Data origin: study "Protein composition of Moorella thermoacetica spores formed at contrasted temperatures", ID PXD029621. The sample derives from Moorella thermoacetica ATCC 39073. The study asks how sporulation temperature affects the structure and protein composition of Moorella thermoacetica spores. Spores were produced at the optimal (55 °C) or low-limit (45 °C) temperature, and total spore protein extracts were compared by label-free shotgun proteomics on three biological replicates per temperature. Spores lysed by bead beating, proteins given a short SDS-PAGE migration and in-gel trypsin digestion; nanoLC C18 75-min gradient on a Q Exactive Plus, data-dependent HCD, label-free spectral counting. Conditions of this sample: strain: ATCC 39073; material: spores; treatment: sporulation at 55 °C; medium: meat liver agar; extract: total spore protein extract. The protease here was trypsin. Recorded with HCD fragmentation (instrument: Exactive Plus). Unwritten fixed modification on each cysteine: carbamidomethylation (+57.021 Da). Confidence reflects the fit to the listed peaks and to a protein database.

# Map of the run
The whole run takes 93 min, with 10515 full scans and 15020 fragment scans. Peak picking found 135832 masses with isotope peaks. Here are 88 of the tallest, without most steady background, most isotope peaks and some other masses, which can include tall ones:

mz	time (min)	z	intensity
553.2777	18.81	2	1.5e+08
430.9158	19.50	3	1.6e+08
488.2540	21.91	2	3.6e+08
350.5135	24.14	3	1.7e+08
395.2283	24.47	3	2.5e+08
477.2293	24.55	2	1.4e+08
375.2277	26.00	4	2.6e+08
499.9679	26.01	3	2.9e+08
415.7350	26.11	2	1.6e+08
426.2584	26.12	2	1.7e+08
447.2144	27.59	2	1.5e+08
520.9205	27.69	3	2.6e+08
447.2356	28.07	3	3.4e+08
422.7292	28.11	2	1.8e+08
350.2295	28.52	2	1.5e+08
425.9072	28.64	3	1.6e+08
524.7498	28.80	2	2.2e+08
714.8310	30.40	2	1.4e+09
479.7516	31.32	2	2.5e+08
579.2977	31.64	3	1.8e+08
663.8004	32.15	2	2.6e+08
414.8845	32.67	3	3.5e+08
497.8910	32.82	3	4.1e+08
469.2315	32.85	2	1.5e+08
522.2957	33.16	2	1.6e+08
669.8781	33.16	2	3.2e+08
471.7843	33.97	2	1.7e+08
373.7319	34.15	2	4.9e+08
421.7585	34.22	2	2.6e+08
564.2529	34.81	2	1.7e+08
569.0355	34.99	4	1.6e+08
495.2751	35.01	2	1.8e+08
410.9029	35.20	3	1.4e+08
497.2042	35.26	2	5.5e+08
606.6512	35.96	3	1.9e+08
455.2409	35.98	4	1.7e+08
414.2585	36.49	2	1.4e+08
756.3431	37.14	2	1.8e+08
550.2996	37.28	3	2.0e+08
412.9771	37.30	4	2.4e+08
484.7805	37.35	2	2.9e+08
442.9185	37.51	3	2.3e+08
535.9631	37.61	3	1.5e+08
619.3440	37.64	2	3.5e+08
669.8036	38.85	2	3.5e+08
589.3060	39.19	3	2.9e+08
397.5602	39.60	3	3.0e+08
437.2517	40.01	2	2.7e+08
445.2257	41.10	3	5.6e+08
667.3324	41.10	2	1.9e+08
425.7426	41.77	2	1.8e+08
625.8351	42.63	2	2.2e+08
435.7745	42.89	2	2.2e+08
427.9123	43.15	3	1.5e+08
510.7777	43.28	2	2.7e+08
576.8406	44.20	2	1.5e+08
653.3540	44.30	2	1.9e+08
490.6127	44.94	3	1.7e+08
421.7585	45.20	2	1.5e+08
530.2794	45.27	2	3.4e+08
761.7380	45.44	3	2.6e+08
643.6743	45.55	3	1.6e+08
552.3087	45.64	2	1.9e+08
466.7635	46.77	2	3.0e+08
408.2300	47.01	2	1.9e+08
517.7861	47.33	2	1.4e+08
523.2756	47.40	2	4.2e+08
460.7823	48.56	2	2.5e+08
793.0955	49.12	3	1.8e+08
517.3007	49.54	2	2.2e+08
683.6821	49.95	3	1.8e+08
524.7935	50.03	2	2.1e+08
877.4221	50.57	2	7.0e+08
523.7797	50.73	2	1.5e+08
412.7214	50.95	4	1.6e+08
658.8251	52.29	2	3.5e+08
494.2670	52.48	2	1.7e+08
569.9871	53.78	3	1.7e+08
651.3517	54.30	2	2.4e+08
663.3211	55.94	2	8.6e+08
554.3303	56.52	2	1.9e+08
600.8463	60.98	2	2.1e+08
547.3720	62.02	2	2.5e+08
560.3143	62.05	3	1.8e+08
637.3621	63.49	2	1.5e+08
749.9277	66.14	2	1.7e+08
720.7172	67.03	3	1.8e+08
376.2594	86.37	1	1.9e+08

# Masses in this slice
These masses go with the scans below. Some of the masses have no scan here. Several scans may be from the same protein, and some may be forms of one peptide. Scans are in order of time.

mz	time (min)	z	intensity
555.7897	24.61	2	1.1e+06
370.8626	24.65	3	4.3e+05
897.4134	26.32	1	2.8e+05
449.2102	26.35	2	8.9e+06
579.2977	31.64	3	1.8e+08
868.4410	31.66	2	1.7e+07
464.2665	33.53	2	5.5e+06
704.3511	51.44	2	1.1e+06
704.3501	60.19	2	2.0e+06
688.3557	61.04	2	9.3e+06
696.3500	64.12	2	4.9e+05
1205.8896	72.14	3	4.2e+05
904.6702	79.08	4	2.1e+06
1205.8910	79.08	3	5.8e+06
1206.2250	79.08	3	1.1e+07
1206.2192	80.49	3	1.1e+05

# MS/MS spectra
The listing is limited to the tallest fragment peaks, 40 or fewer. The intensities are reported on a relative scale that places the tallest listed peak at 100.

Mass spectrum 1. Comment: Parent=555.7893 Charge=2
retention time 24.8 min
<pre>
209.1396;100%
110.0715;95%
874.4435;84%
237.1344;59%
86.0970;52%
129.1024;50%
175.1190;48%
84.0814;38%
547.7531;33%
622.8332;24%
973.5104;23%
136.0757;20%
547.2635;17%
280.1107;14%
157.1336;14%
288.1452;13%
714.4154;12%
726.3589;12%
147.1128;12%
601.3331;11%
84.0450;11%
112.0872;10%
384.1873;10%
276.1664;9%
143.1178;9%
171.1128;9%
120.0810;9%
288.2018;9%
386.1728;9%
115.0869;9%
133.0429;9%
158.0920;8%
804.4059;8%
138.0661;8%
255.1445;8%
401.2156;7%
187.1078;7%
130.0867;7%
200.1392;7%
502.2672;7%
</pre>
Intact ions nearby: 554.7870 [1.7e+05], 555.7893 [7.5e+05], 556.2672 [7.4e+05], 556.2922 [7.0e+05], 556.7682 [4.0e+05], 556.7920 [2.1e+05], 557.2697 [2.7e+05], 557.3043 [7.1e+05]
Call: HVCIVTPER - 0.99
Assigned peaks:
<pre>
209.1396;100% [a2]
110.0715;95% [H immonium]
874.4435;84% [y7]
237.1344;59% [b2]
86.0970;52% [L/I immonium]
129.1024;50% [none]
175.1190;48% [y1]
84.0814;38% [none]
547.7531;33% [none]
622.8332;24% [none]
973.5104;23% [y8]
136.0757;20% [none]
547.2635;17% [none]
280.1107;14% [none]
157.1336;14% [none]
288.1452;13% [none]
714.4154;12% [y6]
726.3589;12% [none]
147.1128;12% [none]
601.3331;11% [y5]
84.0450;11% [E-H2O immonium]
112.0872;10% [R-NH3 immonium]
384.1873;10% [y3-NH3]
276.1664;9% [none]
143.1178;9% [none]
171.1128;9% [none]
120.0810;9% [none]
288.2018;9% [none]
386.1728;9% [none]
115.0869;9% [none]
133.0429;9% [C(cam) immonium]
158.0920;8% [y1-NH3]
804.4059;8% [none]
138.0661;8% [none]
255.1445;8% [none]
401.2156;7% [y3]
187.1078;7% [none]
130.0867;7% [none]
200.1392;7% [none]
502.2672;7% [y4]
</pre>

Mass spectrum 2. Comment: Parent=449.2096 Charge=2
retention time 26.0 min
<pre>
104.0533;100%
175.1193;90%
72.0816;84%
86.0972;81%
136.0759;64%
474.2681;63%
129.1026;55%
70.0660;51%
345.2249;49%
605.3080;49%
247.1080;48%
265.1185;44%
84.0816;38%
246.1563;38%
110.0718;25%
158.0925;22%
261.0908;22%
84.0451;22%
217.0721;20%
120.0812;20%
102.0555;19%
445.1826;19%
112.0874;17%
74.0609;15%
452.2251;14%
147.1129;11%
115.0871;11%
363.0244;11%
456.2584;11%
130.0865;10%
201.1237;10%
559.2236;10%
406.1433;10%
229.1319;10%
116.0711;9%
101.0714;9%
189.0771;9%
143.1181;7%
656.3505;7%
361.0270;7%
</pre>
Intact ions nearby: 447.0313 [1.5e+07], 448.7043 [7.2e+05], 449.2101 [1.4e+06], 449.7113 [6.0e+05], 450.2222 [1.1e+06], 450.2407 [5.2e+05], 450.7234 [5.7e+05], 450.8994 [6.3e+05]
Call: EYMEVAR - 0.99
Assigned peaks:
<pre>
104.0533;100% [M immonium]
175.1193;90% [y1]
72.0816;84% [V immonium]
86.0972;81% [none]
136.0759;64% [Y immonium]
474.2681;63% [y4]
129.1026;55% [none]
70.0660;51% [none]
345.2249;49% [y3]
605.3080;49% [y5]
247.1080;48% [none]
265.1185;44% [a2]
84.0816;38% [none]
246.1563;38% [y2]
110.0718;25% [none]
158.0925;22% [y1-NH3]
261.0908;22% [int. ME]
84.0451;22% [E-H2O immonium]
217.0721;20% [none]
120.0812;20% [none]
102.0555;19% [a1]
445.1826;19% [none]
112.0874;17% [R-NH3 immonium]
74.0609;15% [none]
452.2251;14% [none]
147.1129;11% [none]
115.0871;11% [none]
363.0244;11% [none]
456.2584;11% [y4-H2O]
130.0865;10% [none]
201.1237;10% [none]
559.2236;10% [none]
406.1433;10% [b3-H2O]
229.1319;10% [y2-NH3]
116.0711;9% [none]
101.0714;9% [none]
189.0771;9% [none]
143.1181;7% [none]
656.3505;7% [none]
361.0270;7% [none]
</pre>

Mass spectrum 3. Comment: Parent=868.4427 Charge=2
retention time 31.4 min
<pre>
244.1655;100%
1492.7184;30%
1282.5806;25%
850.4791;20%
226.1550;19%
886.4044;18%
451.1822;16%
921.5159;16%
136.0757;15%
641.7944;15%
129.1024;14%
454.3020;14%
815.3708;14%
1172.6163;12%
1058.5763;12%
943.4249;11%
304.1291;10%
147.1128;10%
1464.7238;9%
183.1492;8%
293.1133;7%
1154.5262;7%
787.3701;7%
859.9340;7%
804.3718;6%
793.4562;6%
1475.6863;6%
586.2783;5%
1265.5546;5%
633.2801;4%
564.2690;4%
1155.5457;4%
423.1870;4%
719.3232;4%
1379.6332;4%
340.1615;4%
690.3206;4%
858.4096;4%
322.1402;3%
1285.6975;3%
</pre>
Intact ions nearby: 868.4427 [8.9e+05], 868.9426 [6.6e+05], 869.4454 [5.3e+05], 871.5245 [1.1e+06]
Call: ASYEINHAGPNQPIPK - 0.99
Assigned peaks:
<pre>
244.1655;100% [y2]
1492.7184;30% [b14]
1282.5806;25% [b12]
850.4791;20% [y8]
226.1550;19% [y2-H2O]
886.4044;18% [b8]
451.1822;16% [b4]
921.5159;16% [y9]
136.0757;15% [Y immonium]
641.7944;15% [b12^2]
129.1024;14% [y1-H2O]
454.3020;14% [y4]
815.3708;14% [b7]
1172.6163;12% [y11]
1058.5763;12% [y10]
943.4249;11% [b9]
304.1291;10% [b3-H2O]
147.1128;10% [y1]
1464.7238;9% [a14]
183.1492;8% [none]
293.1133;7% [int. YE]
1154.5262;7% [b11]
787.3701;7% [a7]
859.9340;7% [precursor-NH3^2]
804.3718;6% [none]
793.4562;6% [y7]
1475.6863;6% [b14-NH3]
586.2783;5% [none]
1265.5546;5% [b12-NH3]
633.2801;4% [b12-NH3^2]
564.2690;4% [b5]
1155.5457;4% [none]
423.1870;4% [a4]
719.3232;4% [none]
1379.6332;4% [b13]
340.1615;4% [int. PNQ]
690.3206;4% [b13^2]
858.4096;4% [a8]
322.1402;3% [b3]
1285.6975;3% [y12]
</pre>

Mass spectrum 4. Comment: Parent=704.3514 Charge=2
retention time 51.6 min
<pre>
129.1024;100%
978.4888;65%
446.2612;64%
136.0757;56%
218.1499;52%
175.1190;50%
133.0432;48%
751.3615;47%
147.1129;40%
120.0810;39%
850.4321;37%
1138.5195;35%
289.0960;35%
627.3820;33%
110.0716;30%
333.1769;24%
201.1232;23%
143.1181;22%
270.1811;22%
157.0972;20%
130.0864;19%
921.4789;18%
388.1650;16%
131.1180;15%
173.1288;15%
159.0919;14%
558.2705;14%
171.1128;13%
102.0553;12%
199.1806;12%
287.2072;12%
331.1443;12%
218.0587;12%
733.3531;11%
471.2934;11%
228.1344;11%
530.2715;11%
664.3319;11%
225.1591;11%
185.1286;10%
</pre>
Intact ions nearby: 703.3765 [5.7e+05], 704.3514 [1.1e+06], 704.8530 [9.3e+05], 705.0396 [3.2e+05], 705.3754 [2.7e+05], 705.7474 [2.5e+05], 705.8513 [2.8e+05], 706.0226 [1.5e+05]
Call: VGLCGAVSW(+31.99)LDAK - 0.90
Assigned peaks:
<pre>
129.1024;100% [a2]
978.4888;65% [y9]
446.2612;64% [y4]
136.0757;56% [none]
218.1499;52% [y2]
175.1190;50% [none]
133.0432;48% [C(cam) immonium]
751.3615;47% [y6]
147.1129;40% [y1]
120.0810;39% [none]
850.4321;37% [y7]
1138.5195;35% [y10]
289.0960;35% [int. CGA]
627.3820;33% [none]
110.0716;30% [none]
333.1769;24% [y3]
201.1232;23% [y2-NH3]
143.1181;22% [int. GL-CO]
270.1811;22% [b3]
157.0972;20% [b2]
130.0864;19% [y1-NH3]
921.4789;18% [none]
388.1650;16% [int. GLCG]
131.1180;15% [none]
173.1288;15% [none]
159.0919;14% [W immonium]
558.2705;14% [b6]
171.1128;13% [int. GL]
102.0553;12% [none]
199.1806;12% [none]
287.2072;12% [none]
331.1443;12% [int. GLC]
218.0587;12% [int. CG]
733.3531;11% [y6-H2O]
471.2934;11% [none]
228.1344;11% [int. GAV]
530.2715;11% [a6]
664.3319;11% [y5]
225.1591;11% [none]
185.1286;10% [none]
</pre>

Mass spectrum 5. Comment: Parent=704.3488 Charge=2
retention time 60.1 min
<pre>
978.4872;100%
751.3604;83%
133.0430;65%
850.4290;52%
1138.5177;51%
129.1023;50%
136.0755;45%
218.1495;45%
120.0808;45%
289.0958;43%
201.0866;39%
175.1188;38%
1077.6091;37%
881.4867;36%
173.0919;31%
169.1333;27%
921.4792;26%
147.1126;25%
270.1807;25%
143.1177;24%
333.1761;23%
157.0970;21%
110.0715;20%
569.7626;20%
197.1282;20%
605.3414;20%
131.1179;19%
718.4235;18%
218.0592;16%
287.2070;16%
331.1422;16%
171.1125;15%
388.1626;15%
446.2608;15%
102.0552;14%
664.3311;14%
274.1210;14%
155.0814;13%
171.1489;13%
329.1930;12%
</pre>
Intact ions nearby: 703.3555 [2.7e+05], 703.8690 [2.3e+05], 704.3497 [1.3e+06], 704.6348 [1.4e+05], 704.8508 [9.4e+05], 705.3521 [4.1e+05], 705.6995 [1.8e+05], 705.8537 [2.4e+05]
Same precursor as scan 4, but 9 min later. Recurring here: scan 4's y2, y3, y4, y5, y6, y7, y9 and y10.
Call: VGLCGAVSW(+31.99)LDAK - 0.90
Assigned peaks:
<pre>
978.4872;100% [y9]
751.3604;83% [y6]
133.0430;65% [C(cam) immonium]
850.4290;52% [y7]
1138.5177;51% [y10]
129.1023;50% [a2]
136.0755;45% [none]
218.1495;45% [y2]
120.0808;45% [none]
289.0958;43% [int. CGA]
201.0866;39% [none]
175.1188;38% [none]
1077.6091;37% [none]
881.4867;36% [none]
173.0919;31% [none]
169.1333;27% [none]
921.4792;26% [none]
147.1126;25% [y1]
270.1807;25% [b3]
143.1177;24% [int. GL-CO]
333.1761;23% [y3]
157.0970;21% [b2]
110.0715;20% [none]
569.7626;20% [y10^2]
197.1282;20% [none]
605.3414;20% [none]
131.1179;19% [none]
718.4235;18% [none]
218.0592;16% [int. CG]
287.2070;16% [none]
331.1422;16% [int. GLC]
171.1125;15% [int. GL]
388.1626;15% [int. GLCG]
446.2608;15% [y4]
102.0552;14% [none]
664.3311;14% [y5]
274.1210;14% [int. LC]
155.0814;13% [none]
171.1489;13% [none]
329.1930;12% [none]
</pre>

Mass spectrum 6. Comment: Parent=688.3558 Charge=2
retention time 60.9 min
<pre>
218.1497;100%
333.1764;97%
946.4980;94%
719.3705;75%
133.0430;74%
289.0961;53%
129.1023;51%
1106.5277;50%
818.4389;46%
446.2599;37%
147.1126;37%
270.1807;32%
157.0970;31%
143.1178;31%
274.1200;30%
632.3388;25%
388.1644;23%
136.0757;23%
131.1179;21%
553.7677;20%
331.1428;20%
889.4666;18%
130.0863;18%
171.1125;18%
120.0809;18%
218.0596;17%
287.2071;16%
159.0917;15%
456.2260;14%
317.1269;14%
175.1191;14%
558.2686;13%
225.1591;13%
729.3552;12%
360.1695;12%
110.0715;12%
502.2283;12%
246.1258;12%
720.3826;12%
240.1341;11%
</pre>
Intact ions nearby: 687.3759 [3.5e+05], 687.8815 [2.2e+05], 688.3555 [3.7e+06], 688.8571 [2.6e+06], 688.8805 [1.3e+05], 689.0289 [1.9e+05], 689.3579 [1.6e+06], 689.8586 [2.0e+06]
Against scan 5, the neutral mass is about 31.99 Da lighter. The peaks in common include that scan's b2, b3, y1, y2, y3 and y4. Moved by the same mass: that scan's y5 to 632.3388, y6 to 719.3705, y7 to 818.4389, y9 to 946.4980, y10 to 1106.5277.
Call: VGLCGAVSWLDAK - 0.99
Assigned peaks:
<pre>
218.1497;100% [y2]
333.1764;97% [y3]
946.4980;94% [y9]
719.3705;75% [y6]
133.0430;74% [C(cam) immonium]
289.0961;53% [int. CGA]
129.1023;51% [a2]
1106.5277;50% [y10]
818.4389;46% [y7]
446.2599;37% [y4]
147.1126;37% [y1]
270.1807;32% [b3]
157.0970;31% [b2]
143.1178;31% [int. GL-CO]
274.1200;30% [int. LC]
632.3388;25% [y5]
388.1644;23% [int. GLCG]
136.0757;23% [none]
131.1179;21% [none]
553.7677;20% [y10^2]
331.1428;20% [int. GLC]
889.4666;18% [none]
130.0863;18% [y1-NH3]
171.1125;18% [int. GL]
120.0809;18% [none]
218.0596;17% [int. CG]
287.2071;16% [none]
159.0917;15% [W immonium]
456.2260;14% [none]
317.1269;14% [none]
175.1191;14% [none]
558.2686;13% [b6]
225.1591;13% [none]
729.3552;12% [none]
360.1695;12% [none]
110.0715;12% [none]
502.2283;12% [int. SWLD]
246.1258;12% [int. LC-CO]
720.3826;12% [none]
240.1341;11% [none]
</pre>

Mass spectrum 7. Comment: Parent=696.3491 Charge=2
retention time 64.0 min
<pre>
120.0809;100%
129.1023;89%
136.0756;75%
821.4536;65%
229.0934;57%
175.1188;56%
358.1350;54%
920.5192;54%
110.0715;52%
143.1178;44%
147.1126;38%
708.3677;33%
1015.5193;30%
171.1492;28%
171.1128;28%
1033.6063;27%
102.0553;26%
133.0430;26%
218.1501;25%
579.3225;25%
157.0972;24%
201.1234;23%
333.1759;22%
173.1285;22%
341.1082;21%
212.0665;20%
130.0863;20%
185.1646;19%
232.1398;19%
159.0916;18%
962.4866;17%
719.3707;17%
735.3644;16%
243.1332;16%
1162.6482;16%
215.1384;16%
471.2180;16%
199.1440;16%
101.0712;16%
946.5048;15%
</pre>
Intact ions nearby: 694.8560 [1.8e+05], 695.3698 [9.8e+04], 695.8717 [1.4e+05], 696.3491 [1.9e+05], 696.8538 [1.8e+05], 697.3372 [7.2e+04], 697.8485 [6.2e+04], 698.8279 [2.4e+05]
Call: VGLCGAVSW(+15.99)LDAK - 0.35
Assigned peaks:
<pre>
120.0809;100% [none]
129.1023;89% [a2]
136.0756;75% [none]
821.4536;65% [none]
229.0934;57% [none]
175.1188;56% [none]
358.1350;54% [none]
920.5192;54% [none]
110.0715;52% [none]
143.1178;44% [none]
147.1126;38% [y1]
708.3677;33% [none]
1015.5193;30% [none]
171.1492;28% [none]
171.1128;28% [none]
1033.6063;27% [none]
102.0553;26% [none]
133.0430;26% [C(cam) immonium]
218.1501;25% [y2]
579.3225;25% [none]
157.0972;24% [b2]
201.1234;23% [y2-NH3]
333.1759;22% [y3]
173.1285;22% [none]
341.1082;21% [none]
212.0665;20% [none]
130.0863;20% [y1-NH3]
185.1646;19% [none]
232.1398;19% [none]
159.0916;18% [W immonium]
962.4866;17% [y9]
719.3707;17% [none]
735.3644;16% [y6]
243.1332;16% [none]
1162.6482;16% [none]
215.1384;16% [none]
471.2180;16% [none]
199.1440;16% [none]
101.0712;16% [none]
946.5048;15% [none]
</pre>

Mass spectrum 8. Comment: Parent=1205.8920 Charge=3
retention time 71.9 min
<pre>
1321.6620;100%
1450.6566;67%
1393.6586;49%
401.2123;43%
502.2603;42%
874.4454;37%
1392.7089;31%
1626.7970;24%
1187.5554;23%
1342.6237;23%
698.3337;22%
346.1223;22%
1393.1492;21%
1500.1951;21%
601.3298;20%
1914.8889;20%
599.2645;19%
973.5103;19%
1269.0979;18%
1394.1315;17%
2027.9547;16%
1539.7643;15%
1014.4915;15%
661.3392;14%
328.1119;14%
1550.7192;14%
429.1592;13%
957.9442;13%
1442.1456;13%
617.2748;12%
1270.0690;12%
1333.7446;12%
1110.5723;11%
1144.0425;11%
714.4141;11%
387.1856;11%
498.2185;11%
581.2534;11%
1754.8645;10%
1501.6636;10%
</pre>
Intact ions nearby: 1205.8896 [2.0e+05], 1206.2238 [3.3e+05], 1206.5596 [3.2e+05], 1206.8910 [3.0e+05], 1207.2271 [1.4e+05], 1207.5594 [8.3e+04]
Compared with scan 1, this peptide measures about 2505.09 Da heavier. Shared peaks include that scan's y3, y4, y5, y6, y7 and y8.
Call: GLTDETVDTFYSCVLCQSFAPNHVCIVTPER - 0.99
Assigned peaks:
<pre>
1321.6620;100% [y11]
1450.6566;67% [y24^2]
1393.6586;49% [y23^2 M+1]
401.2123;43% [y3]
502.2603;42% [y4]
874.4454;37% [y7]
1392.7089;31% [y12]
1626.7970;24% [y14]
1187.5554;23% [y20^2]
1342.6237;23% [y22^2]
698.3337;22% [b7-H2O]
346.1223;22% [int. TDE]
1393.1492;21% [y23^2]
1500.1951;21% [y25^2]
601.3298;20% [y5]
1914.8889;20% [y16]
599.2645;19% [b6-H2O]
973.5103;19% [y8]
1269.0979;18% [y21^2]
1394.1315;17% [none]
2027.9547;16% [y17]
1539.7643;15% [y13]
1014.4915;15% [y17^2]
661.3392;14% [y11^2]
328.1119;14% [int. TDE-H2O]
1550.7192;14% [y26^2]
429.1592;13% [none]
957.9442;13% [y16^2]
1442.1456;13% [y24-NH3^2]
617.2748;12% [b6]
1270.0690;12% [none]
1333.7446;12% [none]
1110.5723;11% [y9]
1144.0425;11% [y19^2]
714.4141;11% [y6]
387.1856;11% [b4]
498.2185;11% [b5-H2O]
581.2534;11% [none]
1754.8645;10% [y15]
1501.6636;10% [none]
</pre>

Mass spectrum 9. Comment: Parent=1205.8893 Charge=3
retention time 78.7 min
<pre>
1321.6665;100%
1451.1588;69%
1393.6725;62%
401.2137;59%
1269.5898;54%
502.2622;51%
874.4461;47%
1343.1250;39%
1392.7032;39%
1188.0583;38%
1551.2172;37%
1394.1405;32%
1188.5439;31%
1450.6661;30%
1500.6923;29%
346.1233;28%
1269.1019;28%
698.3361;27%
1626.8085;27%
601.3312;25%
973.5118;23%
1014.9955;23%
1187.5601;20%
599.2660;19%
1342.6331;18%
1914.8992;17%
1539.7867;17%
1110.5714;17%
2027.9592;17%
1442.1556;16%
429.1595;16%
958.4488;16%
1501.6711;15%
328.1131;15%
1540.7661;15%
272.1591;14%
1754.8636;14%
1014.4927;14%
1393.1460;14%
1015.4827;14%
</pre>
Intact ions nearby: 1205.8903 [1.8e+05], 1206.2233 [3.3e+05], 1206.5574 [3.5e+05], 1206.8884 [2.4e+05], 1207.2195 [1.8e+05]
Same precursor as scan 8, but 7 min later. Shared peaks include that scan's y16, y17, y17^2, y20^2, y21^2, y22^2, y23^2 and y24^2.
Call: GLTDETVDTFYSCVLCQSFAPNHVCIVTPER - 0.99
Assigned peaks:
<pre>
1321.6665;100% [y11]
1451.1588;69% [y24^2 M+1]
1393.6725;62% [none]
401.2137;59% [y3]
1269.5898;54% [none]
502.2622;51% [y4]
874.4461;47% [y7]
1343.1250;39% [y22^2 M+1]
1392.7032;39% [y12]
1188.0583;38% [y20^2 M+1]
1551.2172;37% [none]
1394.1405;32% [none]
1188.5439;31% [none]
1450.6661;30% [y24^2]
1500.6923;29% [none]
346.1233;28% [int. TDE]
1269.1019;28% [y21^2]
698.3361;27% [b7-H2O]
1626.8085;27% [y14]
601.3312;25% [y5]
973.5118;23% [y8]
1014.9955;23% [y17^2 M+1]
1187.5601;20% [y20^2]
599.2660;19% [b6-H2O]
1342.6331;18% [y22^2]
1914.8992;17% [y16]
1539.7867;17% [y13]
1110.5714;17% [y9]
2027.9592;17% [y17]
1442.1556;16% [y24-NH3^2]
429.1595;16% [none]
958.4488;16% [none]
1501.6711;15% [none]
328.1131;15% [int. TDE-H2O]
1540.7661;15% [none]
272.1591;14% [b3]
1754.8636;14% [y15]
1014.4927;14% [y17^2]
1393.1460;14% [y23^2]
1015.4827;14% [none]
</pre>

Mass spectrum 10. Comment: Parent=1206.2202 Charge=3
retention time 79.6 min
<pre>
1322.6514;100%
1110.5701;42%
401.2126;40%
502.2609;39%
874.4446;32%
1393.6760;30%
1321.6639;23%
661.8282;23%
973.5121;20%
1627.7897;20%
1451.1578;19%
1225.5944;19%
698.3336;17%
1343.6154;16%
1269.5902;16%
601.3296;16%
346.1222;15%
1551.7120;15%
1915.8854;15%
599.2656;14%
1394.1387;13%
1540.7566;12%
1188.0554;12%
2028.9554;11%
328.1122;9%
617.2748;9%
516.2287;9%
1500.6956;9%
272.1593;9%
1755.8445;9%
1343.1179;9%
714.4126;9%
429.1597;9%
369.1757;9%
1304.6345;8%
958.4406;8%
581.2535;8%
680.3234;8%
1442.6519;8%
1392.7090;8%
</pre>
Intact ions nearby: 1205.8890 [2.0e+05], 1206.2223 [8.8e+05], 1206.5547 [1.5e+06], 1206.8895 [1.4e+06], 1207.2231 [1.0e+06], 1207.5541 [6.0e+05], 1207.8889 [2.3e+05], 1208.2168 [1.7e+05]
Compared with scan 8, this peptide measures about 0.98 Da heavier. Recurring here: scan 8's b6, y3, y4, y5, y6, y7, y8 and y9. Moved by the same mass, divided by the ion's charge: scan 8's y11 to 1322.6514, y11^2 to 661.8282, y12 to 1393.6760, y13 to 1540.7566, y14 to 1627.7897.
Call: GLTDETVDTFYSCVLCQSFAPN(+0.98)HVCIVTPER - 0.99
Assigned peaks:
<pre>
1322.6514;100% [y11]
1110.5701;42% [y9]
401.2126;40% [y3]
502.2609;39% [y4]
874.4446;32% [y7]
1393.6760;30% [y12]
1321.6639;23% [none]
661.8282;23% [y11^2]
973.5121;20% [y8]
1627.7897;20% [y14]
1451.1578;19% [y24^2]
1225.5944;19% [y10]
698.3336;17% [b7-H2O]
1343.6154;16% [y22^2 M+1]
1269.5902;16% [y21^2]
601.3296;16% [y5]
346.1222;15% [int. TDE]
1551.7120;15% [none]
1915.8854;15% [y16]
599.2656;14% [b6-H2O]
1394.1387;13% [none]
1540.7566;12% [y13]
1188.0554;12% [y20^2]
2028.9554;11% [y17]
328.1122;9% [int. TDE-H2O]
617.2748;9% [b6]
516.2287;9% [b5]
1500.6956;9% [y25^2]
272.1593;9% [b3]
1755.8445;9% [y15]
1343.1179;9% [y22^2]
714.4126;9% [y6]
429.1597;9% [none]
369.1757;9% [b4-H2O]
1304.6345;8% [y11-H2O]
958.4406;8% [y16^2]
581.2535;8% [none]
680.3234;8% [none]
1442.6519;8% [y24-NH3^2]
1392.7090;8% [none]
</pre>

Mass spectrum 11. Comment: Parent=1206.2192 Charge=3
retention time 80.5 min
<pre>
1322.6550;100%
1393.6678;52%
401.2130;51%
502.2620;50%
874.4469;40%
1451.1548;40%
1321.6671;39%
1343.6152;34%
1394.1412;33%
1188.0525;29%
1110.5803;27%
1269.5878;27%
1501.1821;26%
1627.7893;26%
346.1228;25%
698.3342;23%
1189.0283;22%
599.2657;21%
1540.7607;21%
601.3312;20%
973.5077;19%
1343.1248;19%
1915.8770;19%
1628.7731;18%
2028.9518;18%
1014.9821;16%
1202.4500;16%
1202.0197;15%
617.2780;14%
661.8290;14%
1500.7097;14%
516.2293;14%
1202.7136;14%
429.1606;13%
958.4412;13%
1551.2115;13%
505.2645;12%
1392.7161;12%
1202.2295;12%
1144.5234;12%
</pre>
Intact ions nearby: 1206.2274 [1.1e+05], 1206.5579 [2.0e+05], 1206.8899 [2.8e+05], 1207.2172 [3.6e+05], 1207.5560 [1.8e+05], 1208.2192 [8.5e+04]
The same precursor as scan 10. Recurring here: scan 10's y14, y16, y16^2, y17, y20^2, y21^2, y22^2 and y24^2.
Call: GLTDETVDTFYSCVLCQSFAPN(+0.98)HVCIVTPER - 0.95
Assigned peaks:
<pre>
1322.6550;100% [y11]
1393.6678;52% [none]
401.2130;51% [y3]
502.2620;50% [y4]
874.4469;40% [y7]
1451.1548;40% [y24^2]
1321.6671;39% [none]
1343.6152;34% [y22^2 M+1]
1394.1412;33% [none]
1188.0525;29% [y20^2]
1110.5803;27% [y9]
1269.5878;27% [y21^2]
1501.1821;26% [none]
1627.7893;26% [y14]
346.1228;25% [int. TDE]
698.3342;23% [b7-H2O]
1189.0283;22% [none]
599.2657;21% [b6-H2O]
1540.7607;21% [y13]
601.3312;20% [y5]
973.5077;19% [y8]
1343.1248;19% [y22^2]
1915.8770;19% [y16]
1628.7731;18% [none]
2028.9518;18% [y17]
1014.9821;16% [y17^2]
1202.4500;16% [none]
1202.0197;15% [none]
617.2780;14% [b6]
661.8290;14% [y11^2]
1500.7097;14% [none]
516.2293;14% [b5]
1202.7136;14% [none]
429.1606;13% [none]
958.4412;13% [y16^2]
1551.2115;13% [y26^2]
505.2645;12% [none]
1392.7161;12% [none]
1202.2295;12% [none]
1144.5234;12% [y19^2]
</pre>

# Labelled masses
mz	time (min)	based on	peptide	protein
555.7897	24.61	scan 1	HVCIVTPER	Carbon monoxide dehydrogenase/acetyl-CoA synthase subunit alpha (P27988)
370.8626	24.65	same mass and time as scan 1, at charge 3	HVCIVTPER	Carbon monoxide dehydrogenase/acetyl-CoA synthase subunit alpha (P27988)
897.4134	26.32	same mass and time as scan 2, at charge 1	EYMEVAR	Carbon monoxide dehydrogenase/acetyl-CoA synthase subunit alpha (P27988)
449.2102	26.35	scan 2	EYMEVAR	Carbon monoxide dehydrogenase/acetyl-CoA synthase subunit alpha (P27988)
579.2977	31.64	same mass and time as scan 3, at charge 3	ASYEINHAGPNQPIPK	Carbon monoxide dehydrogenase/acetyl-CoA synthase subunit alpha (P27988)
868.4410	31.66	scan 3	ASYEINHAGPNQPIPK	Carbon monoxide dehydrogenase/acetyl-CoA synthase subunit alpha (P27988)
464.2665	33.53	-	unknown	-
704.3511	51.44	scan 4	VGLCGAVSW(+31.99)LDAK	Carbon monoxide dehydrogenase/acetyl-CoA synthase subunit alpha (P27988)
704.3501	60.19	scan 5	VGLCGAVSW(+31.99)LDAK	Carbon monoxide dehydrogenase/acetyl-CoA synthase subunit alpha (P27988)
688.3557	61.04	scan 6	VGLCGAVSWLDAK	Carbon monoxide dehydrogenase/acetyl-CoA synthase subunit alpha (P27988)
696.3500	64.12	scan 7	VGLCGAVSW(+15.99)LDAK (only a guess)	Carbon monoxide dehydrogenase/acetyl-CoA synthase subunit alpha (P27988), if the peptide is right
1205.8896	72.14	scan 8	GLTDETVDTFYSCVLCQSFAPNHVCIVTPER	Carbon monoxide dehydrogenase/acetyl-CoA synthase subunit alpha (P27988)
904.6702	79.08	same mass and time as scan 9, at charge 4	GLTDETVDTFYSCVLCQSFAPNHVCIVTPER	Carbon monoxide dehydrogenase/acetyl-CoA synthase subunit alpha (P27988)
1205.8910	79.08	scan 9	GLTDETVDTFYSCVLCQSFAPNHVCIVTPER	Carbon monoxide dehydrogenase/acetyl-CoA synthase subunit alpha (P27988)
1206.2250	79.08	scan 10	GLTDETVDTFYSCVLCQSFAPN(+0.98)HVCIVTPER	Carbon monoxide dehydrogenase/acetyl-CoA synthase subunit alpha (P27988)
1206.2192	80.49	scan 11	GLTDETVDTFYSCVLCQSFAPN(+0.98)HVCIVTPER	Carbon monoxide dehydrogenase/acetyl-CoA synthase subunit alpha (P27988)

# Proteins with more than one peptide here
- Scans 1, 2, 3, 4, 5, 6, 8, 9, 10 and 11: 5 peptides of Carbon monoxide dehydrogenase/acetyl-CoA synthase subunit alpha (P27988). These scans cover residues 476-482 and 494-553 of its 729 residues. Scan 7 may belong here too.